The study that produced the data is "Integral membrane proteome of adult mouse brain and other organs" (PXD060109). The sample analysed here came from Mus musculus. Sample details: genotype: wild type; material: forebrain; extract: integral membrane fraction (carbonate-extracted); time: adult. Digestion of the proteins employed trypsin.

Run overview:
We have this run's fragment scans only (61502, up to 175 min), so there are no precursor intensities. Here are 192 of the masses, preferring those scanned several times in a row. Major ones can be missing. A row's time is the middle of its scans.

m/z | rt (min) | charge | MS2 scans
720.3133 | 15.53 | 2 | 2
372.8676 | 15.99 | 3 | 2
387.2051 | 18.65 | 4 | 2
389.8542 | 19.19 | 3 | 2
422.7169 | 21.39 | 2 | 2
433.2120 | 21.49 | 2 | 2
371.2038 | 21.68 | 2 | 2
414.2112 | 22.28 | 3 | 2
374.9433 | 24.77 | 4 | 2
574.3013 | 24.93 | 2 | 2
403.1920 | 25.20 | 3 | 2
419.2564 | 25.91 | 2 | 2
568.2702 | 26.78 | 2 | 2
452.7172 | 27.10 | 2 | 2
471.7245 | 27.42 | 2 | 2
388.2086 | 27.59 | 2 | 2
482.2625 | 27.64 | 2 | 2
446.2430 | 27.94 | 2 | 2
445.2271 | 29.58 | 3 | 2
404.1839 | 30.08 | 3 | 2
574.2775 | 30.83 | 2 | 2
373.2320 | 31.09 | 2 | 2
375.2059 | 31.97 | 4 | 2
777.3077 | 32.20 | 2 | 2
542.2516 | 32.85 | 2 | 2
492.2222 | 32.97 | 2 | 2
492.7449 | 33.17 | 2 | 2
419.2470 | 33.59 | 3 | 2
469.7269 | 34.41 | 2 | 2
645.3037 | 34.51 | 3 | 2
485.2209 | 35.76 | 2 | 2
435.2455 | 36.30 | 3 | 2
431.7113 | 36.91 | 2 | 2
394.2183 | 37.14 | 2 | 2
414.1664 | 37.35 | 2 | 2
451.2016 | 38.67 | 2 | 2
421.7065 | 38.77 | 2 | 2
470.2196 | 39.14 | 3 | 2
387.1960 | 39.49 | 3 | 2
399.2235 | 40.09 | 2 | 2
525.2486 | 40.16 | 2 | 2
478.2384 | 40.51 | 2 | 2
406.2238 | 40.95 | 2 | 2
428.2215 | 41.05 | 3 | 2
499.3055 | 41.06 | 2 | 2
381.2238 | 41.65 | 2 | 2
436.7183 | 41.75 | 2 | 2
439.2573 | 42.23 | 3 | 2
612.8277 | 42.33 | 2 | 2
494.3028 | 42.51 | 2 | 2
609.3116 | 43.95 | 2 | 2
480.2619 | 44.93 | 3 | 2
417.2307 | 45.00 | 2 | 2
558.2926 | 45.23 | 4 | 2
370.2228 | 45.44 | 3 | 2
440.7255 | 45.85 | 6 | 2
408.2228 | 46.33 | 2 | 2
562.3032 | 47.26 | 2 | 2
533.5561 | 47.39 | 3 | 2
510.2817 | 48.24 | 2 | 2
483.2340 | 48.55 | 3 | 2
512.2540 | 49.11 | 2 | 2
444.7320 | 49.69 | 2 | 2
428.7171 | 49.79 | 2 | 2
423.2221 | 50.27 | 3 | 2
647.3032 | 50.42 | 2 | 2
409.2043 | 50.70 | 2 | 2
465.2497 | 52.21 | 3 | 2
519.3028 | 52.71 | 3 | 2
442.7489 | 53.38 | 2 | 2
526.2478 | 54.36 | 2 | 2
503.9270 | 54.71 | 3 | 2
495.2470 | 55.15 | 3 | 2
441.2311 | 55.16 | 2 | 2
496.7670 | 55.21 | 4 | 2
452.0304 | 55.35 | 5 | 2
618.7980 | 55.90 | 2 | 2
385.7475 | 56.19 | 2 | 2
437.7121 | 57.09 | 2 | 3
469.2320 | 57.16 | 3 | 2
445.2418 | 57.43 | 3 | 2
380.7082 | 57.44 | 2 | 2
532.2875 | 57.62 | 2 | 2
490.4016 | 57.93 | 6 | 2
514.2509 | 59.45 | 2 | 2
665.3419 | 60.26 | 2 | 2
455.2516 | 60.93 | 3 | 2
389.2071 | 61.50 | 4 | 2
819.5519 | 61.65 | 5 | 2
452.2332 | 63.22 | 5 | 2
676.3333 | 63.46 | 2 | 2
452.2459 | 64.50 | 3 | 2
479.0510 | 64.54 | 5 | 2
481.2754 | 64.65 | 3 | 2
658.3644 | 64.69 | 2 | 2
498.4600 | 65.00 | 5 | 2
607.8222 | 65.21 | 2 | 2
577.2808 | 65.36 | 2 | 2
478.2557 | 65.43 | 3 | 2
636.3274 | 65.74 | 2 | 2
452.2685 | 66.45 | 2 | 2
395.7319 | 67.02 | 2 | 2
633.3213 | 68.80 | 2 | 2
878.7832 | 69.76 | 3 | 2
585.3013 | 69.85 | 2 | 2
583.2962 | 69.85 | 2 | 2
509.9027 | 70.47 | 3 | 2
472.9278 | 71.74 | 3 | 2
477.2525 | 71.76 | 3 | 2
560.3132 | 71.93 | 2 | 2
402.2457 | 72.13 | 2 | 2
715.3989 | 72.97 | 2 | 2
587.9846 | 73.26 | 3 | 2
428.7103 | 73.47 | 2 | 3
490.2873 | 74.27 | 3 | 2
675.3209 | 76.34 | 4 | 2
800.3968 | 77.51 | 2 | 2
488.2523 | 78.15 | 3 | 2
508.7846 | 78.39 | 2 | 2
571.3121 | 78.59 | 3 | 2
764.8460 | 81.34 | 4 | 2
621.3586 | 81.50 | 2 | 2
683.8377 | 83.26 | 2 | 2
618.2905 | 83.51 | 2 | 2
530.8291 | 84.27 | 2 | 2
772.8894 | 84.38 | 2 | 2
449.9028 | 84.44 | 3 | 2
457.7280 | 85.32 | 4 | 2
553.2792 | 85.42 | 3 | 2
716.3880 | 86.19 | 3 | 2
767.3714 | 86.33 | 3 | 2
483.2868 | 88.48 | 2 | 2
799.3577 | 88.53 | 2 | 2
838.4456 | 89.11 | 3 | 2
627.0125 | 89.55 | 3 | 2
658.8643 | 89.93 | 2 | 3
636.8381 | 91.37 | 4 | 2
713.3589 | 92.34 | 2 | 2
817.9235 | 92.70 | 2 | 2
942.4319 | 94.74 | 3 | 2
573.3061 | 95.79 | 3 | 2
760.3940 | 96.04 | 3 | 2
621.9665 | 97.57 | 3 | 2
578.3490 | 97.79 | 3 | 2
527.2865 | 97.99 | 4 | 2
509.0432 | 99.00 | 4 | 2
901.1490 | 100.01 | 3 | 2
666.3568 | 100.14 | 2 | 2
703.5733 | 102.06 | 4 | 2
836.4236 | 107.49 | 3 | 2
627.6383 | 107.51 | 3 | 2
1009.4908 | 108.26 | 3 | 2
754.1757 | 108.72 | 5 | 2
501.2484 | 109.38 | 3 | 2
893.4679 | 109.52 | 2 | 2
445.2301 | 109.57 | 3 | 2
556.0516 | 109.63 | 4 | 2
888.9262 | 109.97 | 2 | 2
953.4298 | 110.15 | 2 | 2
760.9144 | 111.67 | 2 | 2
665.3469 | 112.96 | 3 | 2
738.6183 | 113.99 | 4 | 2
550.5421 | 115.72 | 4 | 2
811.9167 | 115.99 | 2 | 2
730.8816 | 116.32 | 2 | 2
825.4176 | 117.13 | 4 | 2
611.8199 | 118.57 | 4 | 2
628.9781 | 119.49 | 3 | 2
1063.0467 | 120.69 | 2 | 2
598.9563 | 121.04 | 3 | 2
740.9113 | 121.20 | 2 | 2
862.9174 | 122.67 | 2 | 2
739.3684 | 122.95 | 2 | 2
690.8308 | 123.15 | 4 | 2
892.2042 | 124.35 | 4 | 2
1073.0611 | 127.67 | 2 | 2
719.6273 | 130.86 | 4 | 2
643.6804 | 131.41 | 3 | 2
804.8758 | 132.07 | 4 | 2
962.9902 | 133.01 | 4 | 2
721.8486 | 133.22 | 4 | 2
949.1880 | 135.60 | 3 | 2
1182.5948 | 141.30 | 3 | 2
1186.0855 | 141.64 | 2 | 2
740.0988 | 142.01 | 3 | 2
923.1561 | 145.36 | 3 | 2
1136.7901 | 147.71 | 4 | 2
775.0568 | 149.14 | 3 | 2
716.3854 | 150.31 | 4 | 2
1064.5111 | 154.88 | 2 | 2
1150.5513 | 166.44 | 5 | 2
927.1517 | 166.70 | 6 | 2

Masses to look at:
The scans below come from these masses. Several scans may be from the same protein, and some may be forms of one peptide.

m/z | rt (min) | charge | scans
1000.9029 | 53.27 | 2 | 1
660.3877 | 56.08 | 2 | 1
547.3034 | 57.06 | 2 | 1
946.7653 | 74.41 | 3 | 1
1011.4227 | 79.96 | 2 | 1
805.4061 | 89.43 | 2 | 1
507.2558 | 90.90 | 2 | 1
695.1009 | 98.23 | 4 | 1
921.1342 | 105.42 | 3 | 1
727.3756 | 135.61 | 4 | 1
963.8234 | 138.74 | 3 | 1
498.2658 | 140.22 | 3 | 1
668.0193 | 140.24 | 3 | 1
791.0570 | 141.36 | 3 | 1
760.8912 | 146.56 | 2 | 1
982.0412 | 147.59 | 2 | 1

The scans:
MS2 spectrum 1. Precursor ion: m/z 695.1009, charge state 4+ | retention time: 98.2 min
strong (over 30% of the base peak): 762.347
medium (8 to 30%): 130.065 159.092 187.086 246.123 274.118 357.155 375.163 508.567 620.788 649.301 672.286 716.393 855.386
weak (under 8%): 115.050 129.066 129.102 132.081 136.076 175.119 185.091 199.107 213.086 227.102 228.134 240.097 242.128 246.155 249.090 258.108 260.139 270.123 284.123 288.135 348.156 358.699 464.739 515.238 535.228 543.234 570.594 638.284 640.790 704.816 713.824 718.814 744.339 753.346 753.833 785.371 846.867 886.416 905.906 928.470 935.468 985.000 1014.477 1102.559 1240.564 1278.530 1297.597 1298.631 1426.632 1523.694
Best hit: M[Oxidation]TVVQAYVGDVHYKEIPDPSSINAK
Posterior probability: 0.90
Runners-up: none close
Protein: Plasma membrane calcium-transporting ATPase 2 (Atp2b2, Q9R0K7)
Fragment ions:
m/z 716.393: y7
m/z 249.090: b2
m/z 136.076: imm Y
m/z 928.470: y9
m/z 358.699: y7++
m/z 129.102: y1-H2O
m/z 348.156: b3
m/z 464.739: y9++
m/z 935.468: y17++
m/z 185.091: b2-CH4SO
m/z 985.000: y18++
Apparently also in the isolation window: SWTWPEGPEQTLHC[Carbamidomethyl]EAR, charge 3, m/z 695.32; its peaks: y1 175.119, y2 246.155, b2 274.118, b3 375.163, y4 535.228, y5 672.286, y6 785.371, y7 886.416, y8 1014.477, y10 1240.564, y11 1297.597, y12 1426.632, y13 1523.694

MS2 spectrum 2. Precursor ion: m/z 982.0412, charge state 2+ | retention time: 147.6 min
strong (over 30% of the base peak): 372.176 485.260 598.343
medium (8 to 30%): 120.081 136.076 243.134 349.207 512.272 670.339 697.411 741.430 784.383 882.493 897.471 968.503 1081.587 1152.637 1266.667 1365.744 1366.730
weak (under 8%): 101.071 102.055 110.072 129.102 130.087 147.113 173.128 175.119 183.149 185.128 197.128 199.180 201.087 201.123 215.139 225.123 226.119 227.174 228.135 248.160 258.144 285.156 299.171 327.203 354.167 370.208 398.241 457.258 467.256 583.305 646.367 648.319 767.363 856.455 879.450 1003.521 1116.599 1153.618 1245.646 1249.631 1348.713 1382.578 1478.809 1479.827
Best hit: [Formyl]-TLELLVNAIAINSAYTTK
Posterior probability: 0.90
Runners-up: none close
Protein: Plasma membrane calcium-transporting ATPase 2 (Atp2b2, Q9R0K7)
Fragment ions:
m/z 372.176: b3
m/z 485.260: b4
m/z 598.343: b5
m/z 243.134: b2
m/z 968.503: y9
m/z 882.493: b8
m/z 784.383: y7
m/z 1266.667: y12
m/z 1081.587: y10
m/z 136.076: imm Y
m/z 697.411: b6
m/z 512.272: y4
m/z 349.207: y3
m/z 897.471: y8
m/z 1365.744: y13
m/z 670.339: y6
m/z 129.102: y1-H2O
m/z 215.139: a2
m/z 147.113: y1
m/z 583.305: y5
m/z 199.180: LL-CO internal
m/z 225.123: b2-H2O
m/z 102.055: a1
m/z 248.160: y2
m/z 398.241: LVNA internal
m/z 354.167: b3-H2O
m/z 1249.631: y12-NH3
m/z 299.171: NAI internal
m/z 370.208: NAIA internal
m/z 185.128: AI internal
m/z 227.174: LL internal
m/z 1348.713: y13-NH3
m/z 1478.809: y14
m/z 228.135: IN internal
m/z 767.363: y7-NH3
m/z 130.087: y1-NH3
m/z 285.156: VNA internal
m/z 879.450: y8-H2O
m/z 327.203: LVN internal

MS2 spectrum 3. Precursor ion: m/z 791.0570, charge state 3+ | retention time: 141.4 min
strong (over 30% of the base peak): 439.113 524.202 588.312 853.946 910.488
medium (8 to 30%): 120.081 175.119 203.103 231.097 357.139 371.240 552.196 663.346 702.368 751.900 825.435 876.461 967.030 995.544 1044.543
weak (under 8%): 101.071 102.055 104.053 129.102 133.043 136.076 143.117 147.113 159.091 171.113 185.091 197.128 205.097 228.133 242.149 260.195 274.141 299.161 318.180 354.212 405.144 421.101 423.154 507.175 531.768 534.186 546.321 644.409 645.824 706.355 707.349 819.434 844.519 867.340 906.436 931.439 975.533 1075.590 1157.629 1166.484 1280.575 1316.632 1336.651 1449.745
Best hit: TEC[Trioxidation]GLLGFVLDLRQDYEPVR
Posterior probability: 0.90
Runners-up: none close
Protein: Plasma membrane calcium-transporting ATPase 2 (Atp2b2, Q9R0K7)
Fragment ions:
m/z 853.946: y14++
m/z 910.488: y15++
m/z 588.312: y9++
m/z 439.113: b4
m/z 524.202: a5
m/z 663.346: y5
m/z 371.240: y3
m/z 751.900: y12++
m/z 825.435: y13++
m/z 175.119: y1
m/z 120.081: imm F
m/z 203.103: a2
m/z 702.368: y11++
m/z 231.097: b2
m/z 552.196: b5
m/z 995.544: y17++
m/z 967.030: y16++
m/z 645.824: y10++
m/z 136.076: imm Y
m/z 354.212: y3-NH3
m/z 534.186: b5-H2O
m/z 906.436: y7
m/z 318.180: LGF internal
m/z 102.055: imm E
m/z 531.768: y8++
m/z 421.101: b4-H2O
m/z 101.071: imm Q
m/z 171.113: GL internal
m/z 205.097: GF internal
m/z 143.117: GL-CO internal
m/z 197.128: PV internal

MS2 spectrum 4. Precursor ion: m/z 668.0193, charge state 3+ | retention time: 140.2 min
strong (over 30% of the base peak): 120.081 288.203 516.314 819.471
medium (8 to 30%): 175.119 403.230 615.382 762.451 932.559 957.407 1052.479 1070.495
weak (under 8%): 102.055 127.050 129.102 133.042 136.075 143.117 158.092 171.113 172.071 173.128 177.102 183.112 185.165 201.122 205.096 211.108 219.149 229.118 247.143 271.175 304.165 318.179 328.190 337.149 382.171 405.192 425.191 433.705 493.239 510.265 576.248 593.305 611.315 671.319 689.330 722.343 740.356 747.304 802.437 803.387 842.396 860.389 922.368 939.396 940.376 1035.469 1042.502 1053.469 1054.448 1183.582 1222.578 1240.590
Best hit: [Gln->pyro-Glu]-QVGNKTEC[Carbamidomethyl]GLLGFVLDLR
Posterior probability: 0.99
Runners-up: none close
Protein: Plasma membrane calcium-transporting ATPase 2 (Atp2b2, Q9R0K7)
Fragment ions:
m/z 819.471: y7
m/z 288.203: y2
m/z 120.081: imm F
m/z 516.314: y4
m/z 957.407: b9
m/z 932.559: y8
m/z 615.382: y5
m/z 762.451: y6
m/z 1070.495: b10
m/z 175.119: y1
m/z 403.230: y3
m/z 1052.479: b10-H2O
m/z 1053.469: b10-NH3
m/z 219.149: FV-CO internal
m/z 939.396: b9-H2O
m/z 177.102: GF-CO internal
m/z 940.376: b9-NH3
m/z 205.096: GF internal
m/z 1042.502: a10
m/z 740.356: b7
m/z 1240.590: b12
m/z 304.165: GFV internal
m/z 510.265: b5
m/z 183.112: a2
m/z 143.117: GL-CO internal
m/z 271.175: y2-NH3
m/z 611.315: b6
m/z 247.143: FV internal
m/z 318.179: LGF internal
m/z 211.108: b2
m/z 201.122: LD-CO internal
m/z 102.055: imm E
m/z 133.042: imm C(cam)
m/z 171.113: GL internal
m/z 593.305: b6-H2O
m/z 1183.582: b11
m/z 722.343: b7-H2O
m/z 1222.578: b12-H2O
m/z 493.239: b5-NH3
m/z 172.071: GN internal
m/z 382.171: b4
m/z 229.118: LD internal
m/z 158.092: y1-NH3

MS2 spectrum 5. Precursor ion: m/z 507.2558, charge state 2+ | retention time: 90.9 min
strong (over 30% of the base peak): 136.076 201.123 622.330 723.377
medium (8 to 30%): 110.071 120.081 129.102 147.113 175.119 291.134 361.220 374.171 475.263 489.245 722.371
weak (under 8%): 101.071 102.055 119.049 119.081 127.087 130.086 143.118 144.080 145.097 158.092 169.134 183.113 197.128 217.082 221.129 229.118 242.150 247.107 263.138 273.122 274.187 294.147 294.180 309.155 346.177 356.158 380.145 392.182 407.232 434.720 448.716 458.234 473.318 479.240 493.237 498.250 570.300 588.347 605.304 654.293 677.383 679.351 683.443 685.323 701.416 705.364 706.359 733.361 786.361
Best hit: [Formyl]-VYTFNSVR
Posterior probability: 0.80
Runners-up: none close
Protein: Plasma membrane calcium-transporting ATPase 2 (Atp2b2, Q9R0K7) (or a close relative), if the peptide is right
Fragment ions:
m/z 136.076: imm Y
m/z 622.330: y5
m/z 723.377: y6
m/z 475.263: y4
m/z 175.119: y1
m/z 120.081: imm F
m/z 291.134: b2
m/z 374.171: b3-H2O
m/z 361.220: y3
m/z 273.122: b2-H2O
m/z 263.138: a2
m/z 458.234: y4-NH3
m/z 498.250: parent-H2O++
m/z 434.720: y7-H2O++
m/z 392.182: b3
m/z 605.304: y5-NH3
m/z 706.359: y6-NH3
m/z 274.187: y2
m/z 158.092: y1-NH3
m/z 705.364: y6-H2O

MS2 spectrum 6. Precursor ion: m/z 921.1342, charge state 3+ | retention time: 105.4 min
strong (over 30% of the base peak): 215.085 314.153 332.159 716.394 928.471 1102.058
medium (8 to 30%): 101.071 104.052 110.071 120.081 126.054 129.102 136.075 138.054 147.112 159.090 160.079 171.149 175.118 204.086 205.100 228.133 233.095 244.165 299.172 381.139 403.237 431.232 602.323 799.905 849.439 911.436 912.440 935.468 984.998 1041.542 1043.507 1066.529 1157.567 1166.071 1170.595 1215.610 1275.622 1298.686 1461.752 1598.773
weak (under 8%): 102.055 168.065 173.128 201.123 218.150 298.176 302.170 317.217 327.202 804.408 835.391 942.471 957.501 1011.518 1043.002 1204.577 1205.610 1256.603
Against scan 1, this peptide measures about 15.99 Da lighter. Shared peaks include scan 1's y7, y9, y17++ and y18++. Shifted by that mass: that scan's b2 to 233.095, b3 to 332.159.
Best hit: MTVVQAYVGDVHYKEIPDPSSINAK
Posterior probability: 0.99
Runners-up: none close
Protein: Plasma membrane calcium-transporting ATPase 2 (Atp2b2, Q9R0K7)
Fragment ions:
m/z 716.394: y7
m/z 314.153: b3-H2O
m/z 928.471: y9
m/z 215.085: b2-H2O
m/z 1102.058: y20++
m/z 332.159: b3
m/z 233.095: b2
m/z 129.102: y1-H2O
m/z 1066.529: y19++
m/z 1157.567: y21-NH3++
m/z 935.468: y17++
m/z 228.133: VQ internal
m/z 1166.071: y21++
m/z 1215.610: b22++
m/z 136.075: imm Y
m/z 984.998: y18++
m/z 1461.752: y13
m/z 110.071: imm H
m/z 849.439: y15++
m/z 1041.542: y10
m/z 1298.686: y12
m/z 205.100: a2
m/z 147.112: y1
m/z 912.440: y9-NH3 iso1
m/z 299.172: VQA internal
m/z 911.436: y9-NH3
m/z 101.071: imm Q
m/z 799.905: y14++
m/z 602.323: y6-NH3
m/z 431.232: b4
m/z 104.052: imm M
m/z 403.237: a4
m/z 1170.595: y11
m/z 327.202: VVQ internal
m/z 102.055: imm E
m/z 218.150: y2
m/z 201.123: y2-NH3

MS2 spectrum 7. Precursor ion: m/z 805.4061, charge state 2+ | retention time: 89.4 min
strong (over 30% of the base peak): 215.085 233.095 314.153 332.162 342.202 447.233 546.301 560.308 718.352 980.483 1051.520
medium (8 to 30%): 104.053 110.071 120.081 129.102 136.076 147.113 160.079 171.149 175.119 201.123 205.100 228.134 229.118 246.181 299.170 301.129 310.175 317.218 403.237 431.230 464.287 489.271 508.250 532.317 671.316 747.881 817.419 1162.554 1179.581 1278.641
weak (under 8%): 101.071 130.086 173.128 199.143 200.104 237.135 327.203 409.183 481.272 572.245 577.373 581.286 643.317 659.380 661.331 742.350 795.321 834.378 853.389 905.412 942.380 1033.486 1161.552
Compared with scan 6, the neutral mass is about 1151.58 Da lighter. Shared peaks include scan 6's b2, b3, b4 and y1. Moved by the same mass: scan 6's y13 to 310.175 (y2 here).
Best hit: MTVVQAYVGDVHYK
Posterior probability: 0.99
Runners-up: none close
Protein: Plasma membrane calcium-transporting ATPase 2 (Atp2b2, Q9R0K7)
Fragment ions:
m/z 314.153: b3-H2O
m/z 215.085: b2-H2O
m/z 447.233: y3
m/z 1051.520: y9
m/z 546.301: y4
m/z 332.162: b3
m/z 233.095: b2
m/z 980.483: y8
m/z 718.352: y6
m/z 1162.554: y10-NH3
m/z 817.419: y7
m/z 1179.581: y10
m/z 110.071: imm H
m/z 1278.641: y11
m/z 129.102: y1-H2O
m/z 310.175: y2
m/z 228.134: VQ internal
m/z 205.100: a2
m/z 147.113: y1
m/z 201.123: TV internal
m/z 171.149: VV-CO internal
m/z 301.129: HY internal
m/z 136.076: imm Y
m/z 431.230: b4
m/z 403.237: a4
m/z 104.053: imm M
m/z 299.170: VQA internal
m/z 409.183: GDVH internal
m/z 327.203: VVQ internal
m/z 173.128: TV-CO internal
m/z 199.143: VV internal
m/z 237.135: VH internal
m/z 101.071: imm Q
m/z 643.317: y5-H2O
m/z 581.286: y10-H2O++
m/z 661.331: y5
m/z 200.104: QA internal
m/z 130.086: y1-NH3

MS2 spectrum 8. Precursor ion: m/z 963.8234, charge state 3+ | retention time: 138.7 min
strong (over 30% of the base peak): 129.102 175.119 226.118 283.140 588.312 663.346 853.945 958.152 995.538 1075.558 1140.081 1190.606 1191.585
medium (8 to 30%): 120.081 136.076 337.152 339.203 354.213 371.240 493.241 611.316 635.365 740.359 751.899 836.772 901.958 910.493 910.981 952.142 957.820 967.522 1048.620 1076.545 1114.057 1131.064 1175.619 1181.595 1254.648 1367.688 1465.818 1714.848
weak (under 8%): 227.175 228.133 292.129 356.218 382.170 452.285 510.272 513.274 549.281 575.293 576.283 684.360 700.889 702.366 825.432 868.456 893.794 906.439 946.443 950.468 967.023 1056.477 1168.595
Against scan 4, the neutral mass is about 887.41 Da heavier. The peaks in common include that scan's b4, b5, b6, b7 and y1. Shifted by that mass: scan 4's y2 to 1175.619 (y9 here).
Best hit: [Gln->pyro-Glu]-QVGNKTEC[Carbamidomethyl]GLLGFVLDLRQDYEPVR
Posterior probability: 0.99
Runners-up: none close
Protein: Plasma membrane calcium-transporting ATPase 2 (Atp2b2, Q9R0K7)
Fragment ions:
m/z 1190.606: y20++
m/z 588.312: y9++
m/z 1140.081: y19++
m/z 958.152: parent-NH3+++
m/z 1075.558: y18++
m/z 663.346: y5
m/z 853.945: y14++
m/z 175.119: y1
m/z 995.538: y17++
m/z 910.493: y15++
m/z 371.240: y3
m/z 611.316: b6
m/z 957.820: parent-H2O+++
m/z 493.241: b5-NH3
m/z 1181.595: y20-H2O++
m/z 136.076: imm Y
m/z 967.522: y16++ iso1
m/z 120.081: imm F
m/z 1131.064: y19-H2O++
m/z 1114.057: b20++
m/z 1175.619: y9
m/z 751.899: y12++
m/z 1254.648: y21++
m/z 1714.848: b16
m/z 740.359: b7
m/z 354.213: y3-NH3
m/z 227.175: LL internal
m/z 967.023: y16++
m/z 702.366: y11++
m/z 825.432: y13++
m/z 906.439: y7
m/z 382.170: b4
m/z 510.272: b5
m/z 513.274: DLRQ internal
m/z 893.794: y23+++

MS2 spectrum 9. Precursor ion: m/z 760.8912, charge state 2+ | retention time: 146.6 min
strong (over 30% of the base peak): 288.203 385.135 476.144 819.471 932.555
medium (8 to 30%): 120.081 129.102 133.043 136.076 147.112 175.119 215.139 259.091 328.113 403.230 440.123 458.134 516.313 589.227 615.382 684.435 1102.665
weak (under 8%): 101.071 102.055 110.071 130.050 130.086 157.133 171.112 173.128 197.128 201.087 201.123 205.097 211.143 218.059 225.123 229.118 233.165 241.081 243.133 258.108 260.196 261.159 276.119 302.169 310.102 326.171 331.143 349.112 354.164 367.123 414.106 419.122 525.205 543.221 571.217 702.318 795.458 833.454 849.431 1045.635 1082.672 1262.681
Relative to scan 4, this peptide measures about 481.27 Da lighter. Shared peaks include scan 4's y1, y2, y3, y4, y5, y7 and y8. Moved by the same mass: scan 4's b6 to 130.050 (b1 here), b7 to 259.091 (b2 here), b9 to 476.144 (b4 here), b10 to 589.227 (b5 here), b11 to 702.318 (b6 here).
Best hit: [Formyl]-TEC[Carbamidomethyl]GLLGFVLDLR
Posterior probability: 0.85
Runners-up: T[Formyl]EC[Carbamidomethyl]GLLGFVLDLR - 0.05
Protein: Plasma membrane calcium-transporting ATPase 2 (Atp2b2, Q9R0K7)
Fragment ions for the first candidate:
m/z 819.471: y7
m/z 932.555: y8
m/z 288.203: y2
m/z 476.144: b4
m/z 120.081: imm F
m/z 1102.665: y10
m/z 589.227: b5
m/z 175.119: y1
m/z 458.134: b4-H2O
m/z 615.382: y5
m/z 133.043: imm C(cam)
m/z 259.091: b2
m/z 516.313: y4
m/z 403.230: y3
m/z 102.055: a1
m/z 241.081: b2-H2O
m/z 1045.635: y9
m/z 331.143: C[Carbamidomethyl]GL internal
m/z 201.123: LD-CO internal
m/z 419.122: b3
m/z 571.217: b5-H2O
m/z 130.050: b1
m/z 702.318: b6
m/z 229.118: LD internal
m/z 171.112: GL internal
m/z 218.059: C[Carbamidomethyl]G internal
m/z 205.097: GF internal
m/z 1262.681: y11

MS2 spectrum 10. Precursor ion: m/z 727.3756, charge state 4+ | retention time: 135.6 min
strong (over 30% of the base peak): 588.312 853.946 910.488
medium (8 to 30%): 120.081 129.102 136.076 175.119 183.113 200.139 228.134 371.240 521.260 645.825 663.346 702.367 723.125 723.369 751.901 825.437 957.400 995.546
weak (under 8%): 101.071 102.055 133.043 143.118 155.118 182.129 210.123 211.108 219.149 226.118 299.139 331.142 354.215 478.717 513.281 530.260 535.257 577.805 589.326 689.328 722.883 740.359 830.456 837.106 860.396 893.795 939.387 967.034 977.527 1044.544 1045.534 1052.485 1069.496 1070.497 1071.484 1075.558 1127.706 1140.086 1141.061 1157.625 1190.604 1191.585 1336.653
Against scan 8, this peptide measures about 17.02 Da heavier. The peaks in common include that scan's y14++, y15++, y16++, y17++, y18++, y19++, y20++ and y23+++.
Best hit: QVGNKTEC[Carbamidomethyl]GLLGFVLDLRQDYEPVR
Posterior probability: 0.99
Runners-up: none close
Protein: Plasma membrane calcium-transporting ATPase 2 (Atp2b2, Q9R0K7)
Fragment ions:
m/z 853.946: y14++
m/z 588.312: y9++
m/z 910.488: y15++
m/z 200.139: a2
m/z 702.367: y11++
m/z 751.901: y12++
m/z 663.346: y5
m/z 120.081: imm F
m/z 825.437: y13++
m/z 371.240: y3
m/z 723.125: parent-NH3++++
m/z 175.119: y1
m/z 136.076: imm Y
m/z 228.134: b2
m/z 957.400: b9-NH3
m/z 995.546: y17++
m/z 723.369: parent-NH3++++ iso1
m/z 645.825: y10++
m/z 1070.497: b10-NH3
m/z 1075.558: y18++
m/z 1190.604: y20++
m/z 101.071: a1
m/z 893.795: y23+++
m/z 354.215: y3-NH3
m/z 133.043: imm C(cam)
m/z 535.257: b10-H2O++
m/z 1140.086: y19++
m/z 967.034: y16++
m/z 740.359: b7-NH3
m/z 331.142: C[Carbamidomethyl]GL internal
m/z 102.055: imm E
m/z 513.281: DLRQ internal
m/z 210.123: b2-H2O
m/z 478.717: b9-H2O++
m/z 211.108: b2-NH3

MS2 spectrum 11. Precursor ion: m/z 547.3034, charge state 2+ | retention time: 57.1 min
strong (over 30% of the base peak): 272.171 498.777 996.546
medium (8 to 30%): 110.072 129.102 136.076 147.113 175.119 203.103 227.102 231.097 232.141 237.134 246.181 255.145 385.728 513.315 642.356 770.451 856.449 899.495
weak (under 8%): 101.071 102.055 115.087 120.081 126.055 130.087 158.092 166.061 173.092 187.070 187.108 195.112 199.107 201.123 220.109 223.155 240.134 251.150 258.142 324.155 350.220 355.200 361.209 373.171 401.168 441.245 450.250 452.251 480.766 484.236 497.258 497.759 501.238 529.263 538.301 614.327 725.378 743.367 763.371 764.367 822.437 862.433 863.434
Best hit: PPEKEGALPR
Posterior probability: 0.99
Runners-up: none close
Protein: Plasma membrane calcium-transporting ATPase 2 (Atp2b2, Q9R0K7)
Fragment ions:
m/z 272.171: y2
m/z 498.777: y9++
m/z 996.546: y9
m/z 642.356: y6
m/z 770.451: y7
m/z 513.315: y5
m/z 175.119: y1
m/z 899.495: y8
m/z 385.728: y7++
m/z 227.102: PE internal
m/z 255.145: y2-NH3
m/z 199.107: PE-CO internal
m/z 240.134: EK-H2O internal
m/z 822.437: b8
m/z 324.155: b3
m/z 195.112: b2
m/z 355.200: PEK internal
m/z 450.250: y8++
m/z 258.142: EK internal
m/z 538.301: parent-H2O++
m/z 452.251: b4
m/z 102.055: imm E
m/z 441.245: y8-H2O++
m/z 484.236: PEKE internal
m/z 158.092: y1-NH3
m/z 187.070: EG internal

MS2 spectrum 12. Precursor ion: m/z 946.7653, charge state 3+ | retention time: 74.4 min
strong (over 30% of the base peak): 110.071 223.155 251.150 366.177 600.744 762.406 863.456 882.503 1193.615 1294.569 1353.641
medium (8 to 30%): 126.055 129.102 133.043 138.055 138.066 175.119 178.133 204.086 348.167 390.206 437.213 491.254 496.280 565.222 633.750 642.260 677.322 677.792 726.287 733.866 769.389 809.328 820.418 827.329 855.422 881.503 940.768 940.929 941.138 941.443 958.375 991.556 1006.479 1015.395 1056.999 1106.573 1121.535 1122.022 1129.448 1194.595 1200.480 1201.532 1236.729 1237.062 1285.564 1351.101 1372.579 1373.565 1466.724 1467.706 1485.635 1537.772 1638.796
Best hit: HLDAC[Carbamidomethyl]ETMGNATAIC[Carbamidomethyl]SDKTGTLTTNR
Posterior probability: 0.99
Runners-up: none close
Protein: Plasma membrane calcium-transporting ATPase 2 (Atp2b2, Q9R0K7)
Fragment ions:
m/z 251.150: b2
m/z 110.071: imm H
m/z 223.155: a2
m/z 1294.569: y24++
m/z 1353.641: y12
m/z 863.456: y8
m/z 600.744: b11++
m/z 762.406: y7
m/z 1193.615: y11
m/z 366.177: b3
m/z 677.322: y12++
m/z 991.556: y9
m/z 1466.724: y13
m/z 1237.062: y23++
m/z 940.768: parent-H2O+++
m/z 1537.772: y14
m/z 348.167: b3-H2O
m/z 1372.579: b13
m/z 437.213: b4
m/z 827.329: b7
m/z 1006.479: y19++
m/z 1201.532: y22++
m/z 726.287: b6
m/z 491.254: y4
m/z 642.260: b12-H2O++
m/z 958.375: b8
m/z 175.119: y1
m/z 1056.999: y20++
m/z 1106.573: y10
m/z 809.328: b7-H2O
m/z 496.280: y9++
m/z 1015.395: b9
m/z 677.792: b13-H2O++
m/z 1200.480: b11
m/z 1129.448: b10
m/z 733.866: y13++
m/z 1351.101: y25++
m/z 1285.564: y24-H2O++
m/z 1638.796: y15
m/z 769.389: y14++
m/z 855.422: y16++
m/z 1485.635: b14
m/z 565.222: b10++
m/z 1121.535: y21++
m/z 390.206: y3
m/z 133.043: imm C(cam)

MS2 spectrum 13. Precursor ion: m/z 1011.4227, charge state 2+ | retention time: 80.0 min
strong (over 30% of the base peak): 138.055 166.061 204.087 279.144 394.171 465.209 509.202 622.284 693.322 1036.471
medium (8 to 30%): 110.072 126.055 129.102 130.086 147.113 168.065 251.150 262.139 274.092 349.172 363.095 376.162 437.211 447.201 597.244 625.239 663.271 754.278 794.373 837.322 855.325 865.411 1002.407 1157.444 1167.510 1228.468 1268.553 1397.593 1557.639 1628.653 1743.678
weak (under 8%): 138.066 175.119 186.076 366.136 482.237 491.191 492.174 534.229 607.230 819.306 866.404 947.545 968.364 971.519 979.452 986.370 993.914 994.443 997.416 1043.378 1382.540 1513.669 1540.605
Best hit: [Formyl]-HLDAC[Carbamidomethyl]ETMGNATAIC[Carbamidomethyl]SDK
Posterior probability: 0.85
Runners-up: none close
Protein: Plasma membrane calcium-transporting ATPase 2 (Atp2b2, Q9R0K7) (or a close relative)
Fragment ions:
m/z 394.171: b3
m/z 166.061: b1
m/z 509.202: y4
m/z 465.209: b4
m/z 1036.471: y10
m/z 279.144: b2
m/z 622.284: y5
m/z 693.322: y6
m/z 349.172: y3
m/z 754.278: b6
m/z 837.322: b7-H2O
m/z 794.373: y7
m/z 625.239: b5
m/z 1167.510: y11
m/z 110.072: imm H
m/z 251.150: a2
m/z 855.325: b7
m/z 1002.407: parent-H2O++
m/z 1268.553: y12
m/z 865.411: y8
m/z 129.102: y1-H2O
m/z 1397.593: y13
m/z 147.113: y1
m/z 597.244: a5
m/z 262.139: y2
m/z 1228.468: b11
m/z 1557.639: y14
m/z 1743.678: y16
m/z 447.201: b4-H2O
m/z 1628.653: y15
m/z 130.086: y1-NH3
m/z 376.162: b3-H2O
m/z 437.211: a4
m/z 363.095: C[Carbamidomethyl]SD internal
m/z 1157.444: b10
m/z 1382.540: b13-H2O
m/z 968.364: b8-H2O
m/z 986.370: b8
m/z 492.174: y4-NH3
m/z 979.452: y9
m/z 1043.378: b9
m/z 491.191: y4-H2O
m/z 607.230: b5-H2O
m/z 138.066: a1
m/z 1540.605: y14-NH3

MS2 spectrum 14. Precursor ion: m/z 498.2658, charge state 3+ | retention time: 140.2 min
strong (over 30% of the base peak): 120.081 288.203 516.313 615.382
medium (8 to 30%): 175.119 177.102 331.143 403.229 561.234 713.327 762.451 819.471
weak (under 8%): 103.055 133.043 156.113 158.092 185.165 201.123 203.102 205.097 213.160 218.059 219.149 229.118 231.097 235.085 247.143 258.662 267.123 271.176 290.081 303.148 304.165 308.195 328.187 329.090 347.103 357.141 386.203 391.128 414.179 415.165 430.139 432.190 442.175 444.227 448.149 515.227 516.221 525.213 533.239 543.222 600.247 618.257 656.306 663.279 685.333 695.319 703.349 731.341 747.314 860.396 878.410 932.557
Compared with scan 9, this peptide measures about 27.99 Da lighter. The peaks in common include scan 9's y1, y2, y3, y4, y5, y7 and y8. Moved by the same mass: that scan's b2 to 231.097, b3 to 391.128, b4 to 448.149, b5 to 561.234.
Best hit: TEC[Carbamidomethyl]GLLGFVLDLR
Posterior probability: 0.99
Runners-up: none close
Protein: Plasma membrane calcium-transporting ATPase 2 (Atp2b2, Q9R0K7)
Fragment ions:
m/z 288.203: y2
m/z 120.081: imm F
m/z 516.313: y4
m/z 615.382: y5
m/z 403.229: y3
m/z 819.471: y7
m/z 331.143: C[Carbamidomethyl]GL internal
m/z 175.119: y1
m/z 561.234: b5
m/z 177.102: GF-CO internal
m/z 713.327: b7-H2O
m/z 762.451: y6
m/z 543.222: b5-H2O
m/z 219.149: FV-CO internal
m/z 533.239: a5
m/z 218.059: C[Carbamidomethyl]G internal
m/z 203.102: a2
m/z 731.341: b7
m/z 448.149: b4
m/z 231.097: b2
m/z 185.165: VL-CO internal
m/z 271.176: y2-NH3
m/z 205.097: GF internal
m/z 932.557: y8
m/z 703.349: a7
m/z 133.043: imm C(cam)
m/z 860.396: b8-H2O
m/z 329.090: EC[Carbamidomethyl]G-H2O internal
m/z 430.139: b4-H2O
m/z 158.092: y1-NH3
m/z 201.123: LD-CO internal
m/z 213.160: VL internal
m/z 304.165: GFV internal
m/z 656.306: b6-H2O
m/z 247.143: FV internal
m/z 229.118: LD internal
m/z 878.410: b8
m/z 391.128: b3
m/z 328.187: VLD internal
m/z 258.662: y4++
m/z 444.227: C[Carbamidomethyl]GLL internal
m/z 347.103: EC[Carbamidomethyl]G internal
m/z 308.195: y5++
m/z 290.081: EC[Carbamidomethyl] internal
m/z 386.203: y3-NH3

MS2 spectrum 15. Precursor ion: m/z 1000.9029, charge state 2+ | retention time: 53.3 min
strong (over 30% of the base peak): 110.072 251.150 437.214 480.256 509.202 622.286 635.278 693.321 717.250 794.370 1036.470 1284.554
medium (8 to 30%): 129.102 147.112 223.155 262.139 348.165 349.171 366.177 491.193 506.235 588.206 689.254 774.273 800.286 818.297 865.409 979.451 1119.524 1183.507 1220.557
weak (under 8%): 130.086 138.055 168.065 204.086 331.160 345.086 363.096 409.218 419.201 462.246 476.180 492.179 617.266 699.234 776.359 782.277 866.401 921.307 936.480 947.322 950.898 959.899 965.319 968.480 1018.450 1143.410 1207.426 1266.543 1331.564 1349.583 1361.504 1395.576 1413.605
Relative to scan 13, the neutral mass is about 21.04 Da lighter. Recurring here: scan 13's y3, y4, y5, y6, y7, y8, y9 and y10. Shifted by that mass: that scan's b11 to 1207.426.
Best hit: HLDAC[Trioxidation]ETM[Oxidation]GNATAIC[Carbamidomethyl]SDK
Posterior probability: 0.90
Runners-up: none close
Protein: Plasma membrane calcium-transporting ATPase 2 (Atp2b2, Q9R0K7) (or a close relative)
Fragment ions:
m/z 509.202: y4
m/z 437.214: b4
m/z 1036.470: y10
m/z 622.286: y5
m/z 717.250: b6
m/z 693.321: y6
m/z 1284.554: y12
m/z 794.370: y7
m/z 251.150: b2
m/z 110.072: imm H
m/z 349.171: y3
m/z 366.177: b3
m/z 865.409: y8
m/z 588.206: b5
m/z 1220.557: y12-CH4SO
m/z 800.286: b7-H2O
m/z 223.155: a2
m/z 348.165: b3-H2O
m/z 1183.507: y11
m/z 689.254: a6
m/z 262.139: y2
m/z 818.297: b7
m/z 147.112: y1
m/z 491.193: y4-H2O
m/z 129.102: y1-H2O
m/z 979.451: y9
m/z 1413.605: y13
m/z 947.322: b8-H2O
m/z 363.096: C[Carbamidomethyl]SD internal
m/z 409.218: a4
m/z 130.086: y1-NH3
m/z 1207.426: b11
m/z 699.234: b6-H2O
m/z 492.179: y4-NH3
m/z 331.160: y3-H2O
m/z 776.359: y7-H2O
m/z 1361.504: b13-H2O
m/z 345.086: C[Carbamidomethyl]SD-H2O internal
m/z 419.201: b4-H2O
m/z 1395.576: y13-H2O
m/z 476.180: IC[Carbamidomethyl]SD internal
m/z 1266.543: y12-H2O

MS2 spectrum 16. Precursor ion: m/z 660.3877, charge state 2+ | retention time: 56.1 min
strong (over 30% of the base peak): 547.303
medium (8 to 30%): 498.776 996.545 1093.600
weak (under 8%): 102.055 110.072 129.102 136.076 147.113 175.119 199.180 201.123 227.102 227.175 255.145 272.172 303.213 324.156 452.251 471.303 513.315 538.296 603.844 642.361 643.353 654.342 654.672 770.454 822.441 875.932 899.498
Compared with scan 11, this peptide measures about 226.17 Da heavier. Recurring here: scan 11's y1, y2, y5, y6, y7, y8, y9 and y9++.
Best hit: ILPPEKEGALPR
Posterior probability: 0.99
Runners-up: none close
Protein: Plasma membrane calcium-transporting ATPase 2 (Atp2b2, Q9R0K7)
Fragment ions:
m/z 547.303: y10++
m/z 498.776: y9++
m/z 1093.600: y10
m/z 996.545: y9
m/z 199.180: a2
m/z 175.119: y1
m/z 642.361: y6
m/z 227.175: b2
m/z 770.454: y7
m/z 513.315: y5
m/z 899.498: y8
m/z 102.055: imm E
m/z 255.145: y2-NH3
m/z 603.844: y11++
m/z 227.102: PE internal
m/z 272.172: y2
m/z 324.156: PPE internal
m/z 452.251: PPEK internal
m/z 538.296: y10-H2O++

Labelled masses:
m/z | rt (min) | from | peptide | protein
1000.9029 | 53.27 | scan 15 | HLDAC[Trioxidation]ETM[Oxidation]GNATAIC[Carbamidomethyl]SDK | Atp2b2 (or a close relative)
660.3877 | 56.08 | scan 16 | ILPPEKEGALPR | Atp2b2
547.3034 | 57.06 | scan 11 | PPEKEGALPR | Atp2b2
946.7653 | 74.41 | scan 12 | HLDAC[Carbamidomethyl]ETMGNATAIC[Carbamidomethyl]SDKTGTLTTNR | Atp2b2
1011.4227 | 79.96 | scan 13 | [Formyl]-HLDAC[Carbamidomethyl]ETMGNATAIC[Carbamidomethyl]SDK | Atp2b2 (or a close relative)
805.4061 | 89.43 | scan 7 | MTVVQAYVGDVHYK | Atp2b2
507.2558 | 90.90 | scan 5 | [Formyl]-VYTFNSVR (uncertain) | Atp2b2 (or a close relative), if the peptide is right
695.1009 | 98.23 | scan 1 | M[Oxidation]TVVQAYVGDVHYKEIPDPSSINAK | Atp2b2
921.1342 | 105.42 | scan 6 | MTVVQAYVGDVHYKEIPDPSSINAK | Atp2b2
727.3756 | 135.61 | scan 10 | QVGNKTEC[Carbamidomethyl]GLLGFVLDLRQDYEPVR | Atp2b2
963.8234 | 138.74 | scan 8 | [Gln->pyro-Glu]-QVGNKTEC[Carbamidomethyl]GLLGFVLDLRQDYEPVR | Atp2b2
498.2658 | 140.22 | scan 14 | TEC[Carbamidomethyl]GLLGFVLDLR | Atp2b2
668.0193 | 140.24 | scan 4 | [Gln->pyro-Glu]-QVGNKTEC[Carbamidomethyl]GLLGFVLDLR | Atp2b2
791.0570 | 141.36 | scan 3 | TEC[Trioxidation]GLLGFVLDLRQDYEPVR | Atp2b2
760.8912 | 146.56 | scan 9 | [Formyl]-TEC[Carbamidomethyl]GLLGFVLDLR (site uncertain) | Atp2b2
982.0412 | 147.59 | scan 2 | [Formyl]-TLELLVNAIAINSAYTTK | Atp2b2

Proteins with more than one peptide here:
- Scans 1, 2, 3, 4, 6, 7, 8, 9, 10, 11, 12, 13, 14, 15 and 16: 11 peptides of Plasma membrane calcium-transporting ATPase 2 (Atp2b2, Q9R0K7). These scans cover residues 438-543 of its 1198 residues. 1 of the peptides could also come from a close relative. Scan 5 may belong here too.